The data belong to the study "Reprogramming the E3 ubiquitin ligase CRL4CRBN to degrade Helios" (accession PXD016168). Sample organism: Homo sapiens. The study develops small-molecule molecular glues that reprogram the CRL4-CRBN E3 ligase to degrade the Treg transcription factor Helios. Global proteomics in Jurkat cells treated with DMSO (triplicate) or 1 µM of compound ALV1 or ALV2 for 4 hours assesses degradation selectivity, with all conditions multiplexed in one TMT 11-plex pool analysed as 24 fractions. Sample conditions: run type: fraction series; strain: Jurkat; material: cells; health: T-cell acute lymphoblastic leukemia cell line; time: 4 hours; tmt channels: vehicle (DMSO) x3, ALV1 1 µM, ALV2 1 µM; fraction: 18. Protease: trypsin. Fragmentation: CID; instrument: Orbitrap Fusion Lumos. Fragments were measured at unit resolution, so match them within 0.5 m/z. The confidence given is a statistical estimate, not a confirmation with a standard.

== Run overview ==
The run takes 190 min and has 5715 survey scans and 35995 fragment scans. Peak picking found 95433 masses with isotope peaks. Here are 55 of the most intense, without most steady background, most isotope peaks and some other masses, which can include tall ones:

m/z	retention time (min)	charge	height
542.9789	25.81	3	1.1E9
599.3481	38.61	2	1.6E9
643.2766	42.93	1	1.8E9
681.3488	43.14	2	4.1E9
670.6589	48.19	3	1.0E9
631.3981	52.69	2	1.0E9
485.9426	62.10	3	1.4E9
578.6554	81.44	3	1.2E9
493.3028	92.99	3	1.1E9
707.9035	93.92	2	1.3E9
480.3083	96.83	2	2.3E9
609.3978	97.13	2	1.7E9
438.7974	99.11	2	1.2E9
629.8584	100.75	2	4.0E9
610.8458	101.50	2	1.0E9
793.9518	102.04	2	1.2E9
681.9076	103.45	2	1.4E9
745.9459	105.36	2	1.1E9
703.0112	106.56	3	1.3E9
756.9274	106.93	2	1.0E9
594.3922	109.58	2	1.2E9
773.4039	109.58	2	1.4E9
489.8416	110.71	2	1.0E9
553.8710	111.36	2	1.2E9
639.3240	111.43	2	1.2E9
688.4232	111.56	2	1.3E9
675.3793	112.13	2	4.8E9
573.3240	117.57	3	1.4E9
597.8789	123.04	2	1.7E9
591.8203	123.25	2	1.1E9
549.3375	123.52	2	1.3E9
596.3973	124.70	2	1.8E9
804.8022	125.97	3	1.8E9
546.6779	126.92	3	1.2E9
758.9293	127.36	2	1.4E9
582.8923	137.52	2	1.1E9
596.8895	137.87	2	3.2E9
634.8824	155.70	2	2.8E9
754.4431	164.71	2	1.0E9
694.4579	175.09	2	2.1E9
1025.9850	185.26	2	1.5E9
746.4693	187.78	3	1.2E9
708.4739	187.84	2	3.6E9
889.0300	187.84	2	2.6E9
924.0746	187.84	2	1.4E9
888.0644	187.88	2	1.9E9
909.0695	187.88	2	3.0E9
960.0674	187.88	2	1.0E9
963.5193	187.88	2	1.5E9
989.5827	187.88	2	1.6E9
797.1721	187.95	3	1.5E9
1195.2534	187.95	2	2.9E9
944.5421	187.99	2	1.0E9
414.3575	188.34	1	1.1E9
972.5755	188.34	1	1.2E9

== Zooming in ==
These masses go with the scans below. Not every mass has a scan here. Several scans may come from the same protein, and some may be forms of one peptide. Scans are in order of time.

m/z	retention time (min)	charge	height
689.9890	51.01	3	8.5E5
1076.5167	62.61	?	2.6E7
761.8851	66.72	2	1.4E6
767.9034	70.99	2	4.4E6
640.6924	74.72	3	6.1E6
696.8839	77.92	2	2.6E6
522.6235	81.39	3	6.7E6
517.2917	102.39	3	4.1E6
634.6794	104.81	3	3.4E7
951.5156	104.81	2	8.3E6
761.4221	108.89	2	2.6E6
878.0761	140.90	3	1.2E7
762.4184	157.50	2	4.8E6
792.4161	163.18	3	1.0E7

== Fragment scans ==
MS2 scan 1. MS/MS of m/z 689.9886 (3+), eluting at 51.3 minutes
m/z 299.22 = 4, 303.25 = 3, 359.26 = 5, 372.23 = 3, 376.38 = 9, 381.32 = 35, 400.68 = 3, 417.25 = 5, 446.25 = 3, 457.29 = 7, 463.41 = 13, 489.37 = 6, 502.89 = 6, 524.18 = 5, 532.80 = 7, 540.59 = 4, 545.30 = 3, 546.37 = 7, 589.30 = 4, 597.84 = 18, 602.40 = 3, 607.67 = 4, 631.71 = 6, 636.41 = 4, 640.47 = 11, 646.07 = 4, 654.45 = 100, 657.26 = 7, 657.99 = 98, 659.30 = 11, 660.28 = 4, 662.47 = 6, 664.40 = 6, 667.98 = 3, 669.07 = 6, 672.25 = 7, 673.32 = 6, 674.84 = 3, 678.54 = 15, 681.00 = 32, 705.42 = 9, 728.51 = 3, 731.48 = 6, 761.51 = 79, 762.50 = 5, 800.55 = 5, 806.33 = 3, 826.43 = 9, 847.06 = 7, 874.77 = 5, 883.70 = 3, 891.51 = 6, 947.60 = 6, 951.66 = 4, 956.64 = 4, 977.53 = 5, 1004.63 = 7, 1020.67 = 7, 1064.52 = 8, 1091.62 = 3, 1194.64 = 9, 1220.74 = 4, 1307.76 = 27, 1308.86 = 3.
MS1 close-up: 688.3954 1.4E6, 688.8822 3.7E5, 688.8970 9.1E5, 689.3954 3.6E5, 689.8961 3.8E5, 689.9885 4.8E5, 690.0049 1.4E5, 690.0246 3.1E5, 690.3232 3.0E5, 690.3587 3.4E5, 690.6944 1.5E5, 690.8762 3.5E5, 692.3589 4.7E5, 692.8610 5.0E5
Possible sequences:
* (tmt)-GFPAEC(cam)ISGNM(ox)NQNQR: 90%
Source protein: Probable ATP-dependent RNA helicase DDX20 (DDX20, Q9UHI6)
Peak identities:
303.25 y2 +QR
417.25 y3 +N
545.30 y4 +Q
659.30 y5 +N
806.33 y6 +M(ox)
977.53 y8 +GN
489.37 y8 2+
1064.52 y9 +S
532.80 y9 2+
589.30 y10 2+ +I
602.40 b4
731.48 b5 +E
1004.63 b7 +C(cam)I
1091.62 b8 +S
546.37 b8 2+
705.42 b11 2+ +GNM(ox)
826.43 b13 2+ +NQ
947.60 b15 2+ +NQ
660.28 y5 M+1

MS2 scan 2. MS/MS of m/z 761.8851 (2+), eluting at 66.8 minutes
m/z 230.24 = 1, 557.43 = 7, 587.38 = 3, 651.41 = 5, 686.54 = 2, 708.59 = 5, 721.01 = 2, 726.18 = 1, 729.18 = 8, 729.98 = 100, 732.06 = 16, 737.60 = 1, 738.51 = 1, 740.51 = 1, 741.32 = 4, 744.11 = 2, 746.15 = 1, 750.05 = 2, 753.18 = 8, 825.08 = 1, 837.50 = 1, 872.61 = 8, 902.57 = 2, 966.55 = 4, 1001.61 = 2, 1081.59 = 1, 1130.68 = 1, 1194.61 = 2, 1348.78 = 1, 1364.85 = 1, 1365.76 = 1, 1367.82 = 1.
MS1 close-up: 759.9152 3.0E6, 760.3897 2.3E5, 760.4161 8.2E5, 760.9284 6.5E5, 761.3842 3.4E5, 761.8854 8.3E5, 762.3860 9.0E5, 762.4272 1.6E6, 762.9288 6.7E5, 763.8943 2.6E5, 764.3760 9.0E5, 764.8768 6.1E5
Possible sequences:
* (tmt)-VLDEADEM(ox)LSR: 99%
Source protein: Eukaryotic initiation factor 4A-I (EIF4A1, P60842) (or a close relative)
Peak identities:
651.41 y5
966.55 y8 +EAD
557.43 b3 +(tmt)-VLD
686.54 b4 +E
872.61 b6 +AD
1001.61 b7 +E
1348.78 b10 +M(ox)LS
753.18 prec-H2O 2+

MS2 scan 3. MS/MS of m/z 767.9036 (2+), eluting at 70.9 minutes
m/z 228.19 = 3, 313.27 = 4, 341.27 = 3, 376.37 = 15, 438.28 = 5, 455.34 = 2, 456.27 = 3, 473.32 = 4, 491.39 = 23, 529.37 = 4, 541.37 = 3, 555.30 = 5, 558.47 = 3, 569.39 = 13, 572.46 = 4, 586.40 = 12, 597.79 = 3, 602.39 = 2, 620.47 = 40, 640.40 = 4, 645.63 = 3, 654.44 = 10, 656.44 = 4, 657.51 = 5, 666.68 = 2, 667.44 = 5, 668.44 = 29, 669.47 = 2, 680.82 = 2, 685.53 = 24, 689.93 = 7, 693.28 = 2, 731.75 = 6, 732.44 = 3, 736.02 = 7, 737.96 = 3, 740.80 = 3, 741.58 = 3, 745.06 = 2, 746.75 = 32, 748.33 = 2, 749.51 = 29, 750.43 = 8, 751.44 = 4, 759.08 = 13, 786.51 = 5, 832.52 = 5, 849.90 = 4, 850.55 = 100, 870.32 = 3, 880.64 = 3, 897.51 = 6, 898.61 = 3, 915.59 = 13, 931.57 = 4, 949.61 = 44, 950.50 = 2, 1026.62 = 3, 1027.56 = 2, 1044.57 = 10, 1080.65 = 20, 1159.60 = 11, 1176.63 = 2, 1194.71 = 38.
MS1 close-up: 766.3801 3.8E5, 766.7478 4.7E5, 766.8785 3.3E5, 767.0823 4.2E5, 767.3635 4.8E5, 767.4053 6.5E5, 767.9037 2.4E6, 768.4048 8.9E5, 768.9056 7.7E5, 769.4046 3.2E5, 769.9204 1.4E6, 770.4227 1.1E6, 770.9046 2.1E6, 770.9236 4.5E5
Possible sequences:
* GVAINMVTEEDK(tmt): 99%
Source protein: Eukaryotic initiation factor 4A-I (EIF4A1, P60842)
Peak identities:
376.37 y1 +K(tmt)
491.39 y2 +D
620.47 y3 +E
749.51 y4 +E
850.55 y5 +T
949.61 y6 +V
1080.65 y7 +M
1194.71 y8 +N
654.44 y9 2+ +I
689.93 y10 2+ +A
228.19 b3 +GVA
341.27 b4 +I
455.34 b5 +N
586.40 b6 +M
685.53 b7 +V
786.51 b8 +T
915.59 b9 +E
1044.57 b10 +E
1159.60 b11 +D
473.32 y2-H2O
602.39 y3-H2O
732.44 y4-NH3
832.52 y5-H2O
931.57 y6-H2O
1176.63 y8-H2O
438.28 b5-NH3
569.39 b6-NH3
667.44 b7-H2O
668.44 b7-NH3
897.51 b9-H2O
1026.62 b10-H2O
313.27 a4
657.51 a7
759.08 prec-H2O 2+
669.47 b7-NH3 M+1
750.43 y4 M+1
950.50 y6 M+1

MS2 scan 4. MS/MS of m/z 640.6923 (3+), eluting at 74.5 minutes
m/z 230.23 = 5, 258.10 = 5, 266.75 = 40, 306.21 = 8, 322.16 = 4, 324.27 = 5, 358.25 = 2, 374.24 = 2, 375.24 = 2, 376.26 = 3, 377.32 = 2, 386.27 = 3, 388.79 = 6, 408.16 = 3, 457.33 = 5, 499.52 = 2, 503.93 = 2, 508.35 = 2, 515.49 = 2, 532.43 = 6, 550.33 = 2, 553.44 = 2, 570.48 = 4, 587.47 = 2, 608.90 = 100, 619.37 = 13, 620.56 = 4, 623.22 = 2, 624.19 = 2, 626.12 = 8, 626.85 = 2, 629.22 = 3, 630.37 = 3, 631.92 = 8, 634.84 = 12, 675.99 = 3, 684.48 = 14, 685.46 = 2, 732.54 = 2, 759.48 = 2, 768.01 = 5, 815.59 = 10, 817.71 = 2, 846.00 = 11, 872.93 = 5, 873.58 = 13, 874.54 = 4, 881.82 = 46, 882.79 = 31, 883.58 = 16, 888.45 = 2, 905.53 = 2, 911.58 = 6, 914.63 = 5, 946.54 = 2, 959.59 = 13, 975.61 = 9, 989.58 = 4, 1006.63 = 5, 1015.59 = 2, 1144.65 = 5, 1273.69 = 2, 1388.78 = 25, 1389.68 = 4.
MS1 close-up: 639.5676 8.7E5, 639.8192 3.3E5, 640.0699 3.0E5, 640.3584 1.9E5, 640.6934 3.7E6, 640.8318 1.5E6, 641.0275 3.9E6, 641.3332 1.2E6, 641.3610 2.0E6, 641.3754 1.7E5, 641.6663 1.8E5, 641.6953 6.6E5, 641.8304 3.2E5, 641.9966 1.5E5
Possible sequences:
* (tmt)-GVAINMVTEEDK(tmt)R: 99%
Source protein: Eukaryotic initiation factor 4A-I (EIF4A1, P60842)
Peak identities:
532.43 y2 +K(tmt)R
266.75 y2 2+
324.27 y3 2+ +D
388.79 y4 2+ +E
905.53 y5 +E
1006.63 y6 +T
503.93 y6 2+
675.99 y9 2+ +NMV
768.01 y11 2+ +AI
386.27 b2 +(tmt)-GV
457.33 b3 +A
570.48 b4 +I
684.48 b5 +N
815.59 b6 +M
914.63 b7 +V
1015.59 b8 +T
1144.65 b9 +E
1273.69 b10 +E
1388.78 b11 +D
873.58 b12 2+ +K(tmt)
989.58 y6-NH3
358.25 a2
634.84 prec-H2O 3+
685.46 b5 M+1
1389.68 b11 M+1

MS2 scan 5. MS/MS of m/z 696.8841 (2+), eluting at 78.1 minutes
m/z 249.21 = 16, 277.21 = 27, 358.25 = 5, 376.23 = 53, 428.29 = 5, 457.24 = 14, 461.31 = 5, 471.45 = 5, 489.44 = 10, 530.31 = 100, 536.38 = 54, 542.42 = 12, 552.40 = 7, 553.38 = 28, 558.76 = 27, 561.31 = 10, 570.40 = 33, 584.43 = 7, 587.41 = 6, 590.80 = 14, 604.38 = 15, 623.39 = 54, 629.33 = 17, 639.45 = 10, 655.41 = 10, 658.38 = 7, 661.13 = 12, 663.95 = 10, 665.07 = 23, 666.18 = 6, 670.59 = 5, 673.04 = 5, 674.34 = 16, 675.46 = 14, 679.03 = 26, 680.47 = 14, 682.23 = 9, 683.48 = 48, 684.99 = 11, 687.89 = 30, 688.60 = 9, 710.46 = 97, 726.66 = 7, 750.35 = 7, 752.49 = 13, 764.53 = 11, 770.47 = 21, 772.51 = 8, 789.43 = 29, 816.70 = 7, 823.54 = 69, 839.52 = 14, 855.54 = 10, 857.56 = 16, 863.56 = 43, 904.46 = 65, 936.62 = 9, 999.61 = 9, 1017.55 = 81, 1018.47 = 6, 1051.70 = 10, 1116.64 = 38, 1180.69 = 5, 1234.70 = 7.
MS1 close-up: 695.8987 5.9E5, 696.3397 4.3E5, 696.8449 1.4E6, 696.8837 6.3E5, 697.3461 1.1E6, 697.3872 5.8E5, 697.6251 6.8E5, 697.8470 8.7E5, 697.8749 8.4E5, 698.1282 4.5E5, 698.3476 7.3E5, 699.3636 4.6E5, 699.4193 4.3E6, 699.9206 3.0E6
Possible sequences:
* LVEDILSSC(cam)K(tmt): 99%
Source protein: Maternal embryonic leucine zipper kinase (MELK, Q14680)
Peak identities:
376.23 y1 +K(tmt)
536.38 y2 +C(cam)
623.39 y3 +S
710.46 y4 +S
823.54 y5 +L
936.62 y6 +I
1051.70 y7 +D
1180.69 y8 +E
590.80 y8 2+
457.24 b4
570.40 b5 +I
683.48 b6 +L
770.47 b7 +S
857.56 b8 +S
1017.55 b9 +C(cam)
358.25 y1-H2O
552.40 b5-H2O
752.49 b7-H2O
839.52 b8-H2O
999.61 b9-H2O
542.42 a5
687.89 prec-H2O 2+
1018.47 b9 M+1

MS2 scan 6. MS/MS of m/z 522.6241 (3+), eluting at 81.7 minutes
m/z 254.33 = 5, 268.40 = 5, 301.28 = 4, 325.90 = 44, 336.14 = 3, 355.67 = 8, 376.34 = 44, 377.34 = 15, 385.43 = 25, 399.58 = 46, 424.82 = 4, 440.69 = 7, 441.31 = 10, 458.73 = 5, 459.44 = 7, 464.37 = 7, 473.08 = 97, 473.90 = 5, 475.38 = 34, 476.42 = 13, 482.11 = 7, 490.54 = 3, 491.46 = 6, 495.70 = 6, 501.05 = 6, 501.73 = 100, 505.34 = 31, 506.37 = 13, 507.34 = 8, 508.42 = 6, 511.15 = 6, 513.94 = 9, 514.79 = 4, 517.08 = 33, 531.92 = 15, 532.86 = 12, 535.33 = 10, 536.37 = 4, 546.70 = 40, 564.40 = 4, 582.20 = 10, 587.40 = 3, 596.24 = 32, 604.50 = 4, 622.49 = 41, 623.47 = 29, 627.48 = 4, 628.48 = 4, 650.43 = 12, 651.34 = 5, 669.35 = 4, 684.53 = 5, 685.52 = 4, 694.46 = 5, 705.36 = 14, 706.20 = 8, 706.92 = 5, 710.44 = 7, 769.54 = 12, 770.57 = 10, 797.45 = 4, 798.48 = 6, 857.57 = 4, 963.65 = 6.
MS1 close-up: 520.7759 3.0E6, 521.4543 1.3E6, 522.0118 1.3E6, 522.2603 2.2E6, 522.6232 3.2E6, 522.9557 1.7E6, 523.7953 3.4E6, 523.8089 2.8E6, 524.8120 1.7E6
Possible sequences:
* (tmt)-APHDFM(ox)FVK(tmt): 99%
Source protein: Dipeptidyl peptidase 8 (DPP8, Q6V1X1)
Peak identities:
376.34 y1 +K(tmt)
475.38 y2 +V
622.49 y3 +F
769.54 y4 +M(ox)
385.43 y4 2+
301.28 b1 +(tmt)-A
535.33 b3 +PH
650.43 b4 +D
325.90 b4 2+
797.45 b5 +F
399.58 b5 2+
473.08 b6 2+ +M(ox)
546.70 b7 2+ +F
596.24 b8 2+ +V
604.50 y3-H2O
377.34 y1 M+1
476.42 y2 M+1
536.37 b3 M+1
651.34 b4 M+1

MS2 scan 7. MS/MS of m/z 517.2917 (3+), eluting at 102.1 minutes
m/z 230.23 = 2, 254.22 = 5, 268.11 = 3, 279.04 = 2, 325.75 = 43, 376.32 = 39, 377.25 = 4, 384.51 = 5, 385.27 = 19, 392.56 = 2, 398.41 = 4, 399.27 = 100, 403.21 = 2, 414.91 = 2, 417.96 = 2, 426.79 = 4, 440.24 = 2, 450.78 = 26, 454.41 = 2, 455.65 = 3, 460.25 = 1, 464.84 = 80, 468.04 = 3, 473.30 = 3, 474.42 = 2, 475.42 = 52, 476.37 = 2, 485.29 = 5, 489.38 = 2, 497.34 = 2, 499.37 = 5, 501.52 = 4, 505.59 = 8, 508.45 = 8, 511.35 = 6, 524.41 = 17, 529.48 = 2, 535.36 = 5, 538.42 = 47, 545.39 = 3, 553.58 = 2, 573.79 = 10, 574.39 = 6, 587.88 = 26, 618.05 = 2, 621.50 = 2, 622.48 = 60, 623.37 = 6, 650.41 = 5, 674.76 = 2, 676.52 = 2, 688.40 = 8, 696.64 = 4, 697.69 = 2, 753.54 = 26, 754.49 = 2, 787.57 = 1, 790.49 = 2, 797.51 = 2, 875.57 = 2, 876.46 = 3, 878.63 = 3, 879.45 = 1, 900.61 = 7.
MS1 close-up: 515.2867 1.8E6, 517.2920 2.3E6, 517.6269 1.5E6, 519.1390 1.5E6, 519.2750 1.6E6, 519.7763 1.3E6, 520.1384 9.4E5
Against scan 6, this peptide measures about 16.00 Da lighter. The peaks in common include scan 6's b3, b4, b4 2+, b5, b5 2+, y1, y2 and y3. Shifted by that mass, divided by the ion's charge: scan 6's b6 2+ to 464.84, b7 2+ to 538.42, b8 2+ to 587.88, y4 to 753.54.
Possible sequences:
* (tmt)-APHDFMFVK(tmt): 99%
Source protein: Dipeptidyl peptidase 8 (DPP8, Q6V1X1)
Peak identities:
376.32 y1 +K(tmt)
475.42 y2 +V
622.48 y3 +F
753.54 y4 +M
900.61 y5 +F
450.78 y5 2+
508.45 y6 2+ +D
385.27 y7 3+ +H
398.41 b2 +(tmt)-AP
535.36 b3 +H
650.41 b4 +D
325.75 b4 2+
797.51 b5 +F
399.27 b5 2+
464.84 b6 2+ +M
538.42 b7 2+ +F
587.88 b8 2+ +V
476.37 y2 M+1
623.37 y3 M+1
754.49 y4 M+1

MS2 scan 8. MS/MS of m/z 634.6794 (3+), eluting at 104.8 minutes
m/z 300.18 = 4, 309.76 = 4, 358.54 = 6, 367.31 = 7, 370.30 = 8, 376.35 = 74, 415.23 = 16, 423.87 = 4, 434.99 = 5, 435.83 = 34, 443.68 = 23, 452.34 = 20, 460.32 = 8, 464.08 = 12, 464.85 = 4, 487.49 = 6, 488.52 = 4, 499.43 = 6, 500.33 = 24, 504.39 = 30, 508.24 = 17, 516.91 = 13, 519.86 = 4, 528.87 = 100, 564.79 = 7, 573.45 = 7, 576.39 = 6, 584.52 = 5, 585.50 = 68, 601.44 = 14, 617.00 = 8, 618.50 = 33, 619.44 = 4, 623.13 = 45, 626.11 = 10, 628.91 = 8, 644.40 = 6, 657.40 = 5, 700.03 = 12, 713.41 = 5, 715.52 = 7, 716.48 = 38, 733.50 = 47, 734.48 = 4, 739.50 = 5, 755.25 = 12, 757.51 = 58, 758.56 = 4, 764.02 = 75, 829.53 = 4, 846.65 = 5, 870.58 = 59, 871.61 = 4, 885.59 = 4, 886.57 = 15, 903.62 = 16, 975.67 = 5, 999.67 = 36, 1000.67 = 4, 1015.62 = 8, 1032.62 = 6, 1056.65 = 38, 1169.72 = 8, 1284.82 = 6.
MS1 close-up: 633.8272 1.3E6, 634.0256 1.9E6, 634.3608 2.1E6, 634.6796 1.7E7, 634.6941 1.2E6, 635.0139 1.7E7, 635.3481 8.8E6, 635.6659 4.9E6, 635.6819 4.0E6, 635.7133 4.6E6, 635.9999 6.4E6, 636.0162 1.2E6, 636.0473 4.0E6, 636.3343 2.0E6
Possible sequences:
* (tmt)-DDPSLIEGLDNQK(tmt): 99%
Source protein: E3 ISG15--protein ligase HERC5 (HERC5, Q9UII4)
Peak identities:
376.35 y1 +K(tmt)
504.39 y2 +Q
618.50 y3 +N
309.76 y3 2+
733.50 y4 +D
367.31 y4 2+
846.65 y5 +L
423.87 y5 2+
903.62 y6 +G
452.34 y6 2+
1032.62 y7 +E
516.91 y7 2+
573.45 y8 2+ +I
460.32 b2 +(tmt)-DD
644.40 b4 +PS
757.51 b5 +L
870.58 b6 +I
435.83 b6 2+
999.67 b7 +E
500.33 b7 2+
1056.65 b8 +G
528.87 b8 2+
1169.72 b9 +L
585.50 b9 2+
1284.82 b10 +D
700.03 b11 2+ +N
764.02 b12 2+ +Q
487.49 y2-NH3
601.44 y3-NH3
715.52 y4-H2O
716.48 y4-NH3
829.53 y5-NH3
885.59 y6-H2O
886.57 y6-NH3
1015.62 y7-NH3
739.50 b5-H2O
519.86 b8-H2O 2+
576.39 b9-H2O 2+
755.25 b12-H2O 2+
619.44 y3 M+1
734.48 y4 M+1
758.56 b5 M+1
871.61 b6 M+1
1000.67 b7 M+1

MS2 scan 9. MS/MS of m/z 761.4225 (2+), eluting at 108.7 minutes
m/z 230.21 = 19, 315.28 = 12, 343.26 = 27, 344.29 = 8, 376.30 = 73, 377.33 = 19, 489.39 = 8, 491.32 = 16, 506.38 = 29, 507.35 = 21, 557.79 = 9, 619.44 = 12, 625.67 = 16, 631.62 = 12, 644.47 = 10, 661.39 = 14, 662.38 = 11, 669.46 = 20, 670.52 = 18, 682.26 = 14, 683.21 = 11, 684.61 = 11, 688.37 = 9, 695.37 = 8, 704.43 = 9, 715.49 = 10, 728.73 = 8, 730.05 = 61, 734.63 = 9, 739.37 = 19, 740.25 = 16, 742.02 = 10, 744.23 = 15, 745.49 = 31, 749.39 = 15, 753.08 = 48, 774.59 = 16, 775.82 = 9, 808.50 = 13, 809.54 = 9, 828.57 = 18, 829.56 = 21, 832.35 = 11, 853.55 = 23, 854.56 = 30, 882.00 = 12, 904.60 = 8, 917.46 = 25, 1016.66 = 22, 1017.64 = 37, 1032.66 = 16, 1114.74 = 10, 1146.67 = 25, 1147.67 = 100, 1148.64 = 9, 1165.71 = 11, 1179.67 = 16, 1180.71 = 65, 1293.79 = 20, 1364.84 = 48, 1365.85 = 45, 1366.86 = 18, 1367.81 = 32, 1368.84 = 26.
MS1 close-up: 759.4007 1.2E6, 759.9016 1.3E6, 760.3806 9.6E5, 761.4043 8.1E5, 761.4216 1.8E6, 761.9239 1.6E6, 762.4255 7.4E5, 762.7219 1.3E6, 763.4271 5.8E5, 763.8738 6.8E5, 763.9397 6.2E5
Possible sequences:
* (tmt)-LYYSFQDK(tmt): 99%
Source protein: Serine/threonine-protein kinase LATS1 (LATS1, O95835) (or a close relative)
Peak identities:
376.30 y1 +K(tmt)
491.32 y2 +D
619.44 y3 +Q
853.55 y5 +SF
1016.66 y6 +Y
1179.67 y7 +Y
343.26 b1 +(tmt)-L
506.38 b2 +Y
669.46 b3 +Y
1146.67 b7
315.28 a1
377.33 y1 M+1

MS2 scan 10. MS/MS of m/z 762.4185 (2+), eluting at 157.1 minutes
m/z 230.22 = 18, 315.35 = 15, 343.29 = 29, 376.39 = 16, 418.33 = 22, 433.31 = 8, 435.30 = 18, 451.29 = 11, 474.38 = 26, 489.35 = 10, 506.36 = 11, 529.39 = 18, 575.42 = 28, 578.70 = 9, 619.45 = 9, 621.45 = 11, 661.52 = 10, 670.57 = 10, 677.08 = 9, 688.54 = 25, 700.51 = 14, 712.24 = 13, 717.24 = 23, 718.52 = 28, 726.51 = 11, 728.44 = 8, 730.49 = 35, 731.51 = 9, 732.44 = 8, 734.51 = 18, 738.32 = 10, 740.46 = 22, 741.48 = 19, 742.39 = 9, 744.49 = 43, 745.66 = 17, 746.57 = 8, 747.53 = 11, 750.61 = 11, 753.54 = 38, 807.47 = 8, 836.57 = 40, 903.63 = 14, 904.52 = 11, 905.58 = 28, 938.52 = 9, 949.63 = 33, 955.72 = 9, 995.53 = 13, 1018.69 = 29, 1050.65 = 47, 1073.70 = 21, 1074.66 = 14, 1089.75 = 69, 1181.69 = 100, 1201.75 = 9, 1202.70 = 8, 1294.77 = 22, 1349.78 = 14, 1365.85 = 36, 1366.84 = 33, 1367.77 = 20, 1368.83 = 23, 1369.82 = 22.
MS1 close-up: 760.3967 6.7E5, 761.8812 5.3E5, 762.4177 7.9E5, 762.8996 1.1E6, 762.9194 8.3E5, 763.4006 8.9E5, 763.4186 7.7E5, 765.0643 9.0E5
Possible sequences:
* (tmt)-IMTLGC(cam)LAPYR: 99%
Source protein: N-alpha-acetyltransferase 50 (NAA50, Q9GZZ1)
Peak identities:
435.30 y3 +PYR
506.36 y4 +A
619.45 y5 +L
836.57 y7 +GC(cam)
949.63 y8 +L
1050.65 y9 +T
1181.69 y10 +M
343.29 b1 +(tmt)-I
474.38 b2 +M
575.42 b3 +T
688.54 b4 +L
905.58 b6 +GC(cam)
1018.69 b7 +L
1089.75 b8 +A
1349.78 b10 +PY
418.33 y3-NH3
489.35 y4-NH3
670.57 b4-H2O
728.44 b5-NH3
315.35 a1
753.54 prec-H2O 2+

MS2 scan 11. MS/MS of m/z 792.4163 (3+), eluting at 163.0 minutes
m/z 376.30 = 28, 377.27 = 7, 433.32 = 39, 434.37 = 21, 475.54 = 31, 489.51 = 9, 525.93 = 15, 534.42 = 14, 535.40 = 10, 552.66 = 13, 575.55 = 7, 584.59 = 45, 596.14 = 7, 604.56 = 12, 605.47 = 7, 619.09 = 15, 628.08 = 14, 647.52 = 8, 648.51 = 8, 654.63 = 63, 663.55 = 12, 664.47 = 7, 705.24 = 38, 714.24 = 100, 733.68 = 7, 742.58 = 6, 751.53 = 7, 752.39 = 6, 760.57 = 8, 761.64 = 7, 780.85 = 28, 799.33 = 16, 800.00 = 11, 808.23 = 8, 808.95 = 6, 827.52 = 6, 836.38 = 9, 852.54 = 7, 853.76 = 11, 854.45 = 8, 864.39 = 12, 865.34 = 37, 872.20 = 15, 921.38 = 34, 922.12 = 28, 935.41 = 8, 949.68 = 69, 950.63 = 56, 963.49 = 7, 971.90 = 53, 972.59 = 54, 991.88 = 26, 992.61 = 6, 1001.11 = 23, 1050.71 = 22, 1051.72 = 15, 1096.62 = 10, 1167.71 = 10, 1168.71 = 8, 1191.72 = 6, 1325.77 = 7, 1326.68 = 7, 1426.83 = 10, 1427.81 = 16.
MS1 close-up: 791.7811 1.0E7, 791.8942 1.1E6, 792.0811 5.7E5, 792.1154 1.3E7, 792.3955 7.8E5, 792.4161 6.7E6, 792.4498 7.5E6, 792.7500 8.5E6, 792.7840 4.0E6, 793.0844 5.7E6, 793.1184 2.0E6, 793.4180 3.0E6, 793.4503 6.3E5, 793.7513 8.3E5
Possible sequences:
* (tmt)-LSSFSC(cam)GQASATPFTDIK(tmt): 99%
Source protein: Maternal embryonic leucine zipper kinase (MELK, Q14680)
Peak identities:
376.30 y1 +K(tmt)
489.51 y2 +I
604.56 y3 +D
852.54 y5 +FT
949.68 y6 +P
475.54 y6 2+
1050.71 y7 +T
525.93 y7 2+
751.53 b5
1096.62 b8 +C(cam)GQ
1167.71 b9 +A
584.59 b9 2+
628.08 b10 2+ +S
1325.77 b11 +A
663.55 b11 2+
1426.83 b12 +T
714.24 b12 2+
836.38 b14 2+ +PF
1191.72 y9-NH3
575.55 b9-H2O 2+
619.09 b10-H2O 2+
654.63 b11-H2O 2+
705.24 y4 or b12-H2O 2+
377.27 y1 M+1
1051.72 y7 M+1
1168.71 b9 M+1
1326.68 b11 M+1

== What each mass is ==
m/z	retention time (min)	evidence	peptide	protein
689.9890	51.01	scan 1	(tmt)-GFPAEC(cam)ISGNM(ox)NQNQR	DDX20
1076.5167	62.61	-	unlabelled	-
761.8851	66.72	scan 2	(tmt)-VLDEADEM(ox)LSR	EIF4A1 (or a close relative)
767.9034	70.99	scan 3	GVAINMVTEEDK(tmt)	EIF4A1
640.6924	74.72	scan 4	(tmt)-GVAINMVTEEDK(tmt)R	EIF4A1
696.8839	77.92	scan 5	LVEDILSSC(cam)K(tmt)	MELK
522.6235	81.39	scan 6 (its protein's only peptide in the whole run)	(tmt)-APHDFM(ox)FVK(tmt)	DPP8 (rests on one peptide)
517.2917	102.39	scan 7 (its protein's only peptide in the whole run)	(tmt)-APHDFMFVK(tmt)	DPP8 (rests on one peptide)
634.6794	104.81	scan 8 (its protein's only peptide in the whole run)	(tmt)-DDPSLIEGLDNQK(tmt)	HERC5 (rests on one peptide)
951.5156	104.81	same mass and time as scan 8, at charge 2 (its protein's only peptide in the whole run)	(tmt)-DDPSLIEGLDNQK(tmt)	HERC5 (rests on one peptide)
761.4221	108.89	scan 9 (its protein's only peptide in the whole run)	(tmt)-LYYSFQDK(tmt)	LATS1 (or a close relative) (rests on one peptide)
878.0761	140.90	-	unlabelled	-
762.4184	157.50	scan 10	(tmt)-IMTLGC(cam)LAPYR	NAA50
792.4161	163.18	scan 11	(tmt)-LSSFSC(cam)GQASATPFTDIK(tmt)	MELK

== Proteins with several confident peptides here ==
- Scans 2, 3 and 4: 3 peptides of Eukaryotic initiation factor 4A-I (EIF4A1, P60842). These scans cover residues 180-190 and 370-382 of its 406 residues. 1 of the peptides could also come from a close relative.
- Scans 5 and 11: 2 peptides of Maternal embryonic leucine zipper kinase (MELK, Q14680). These scans cover residues 334-351 and 641-650 of its 651 residues.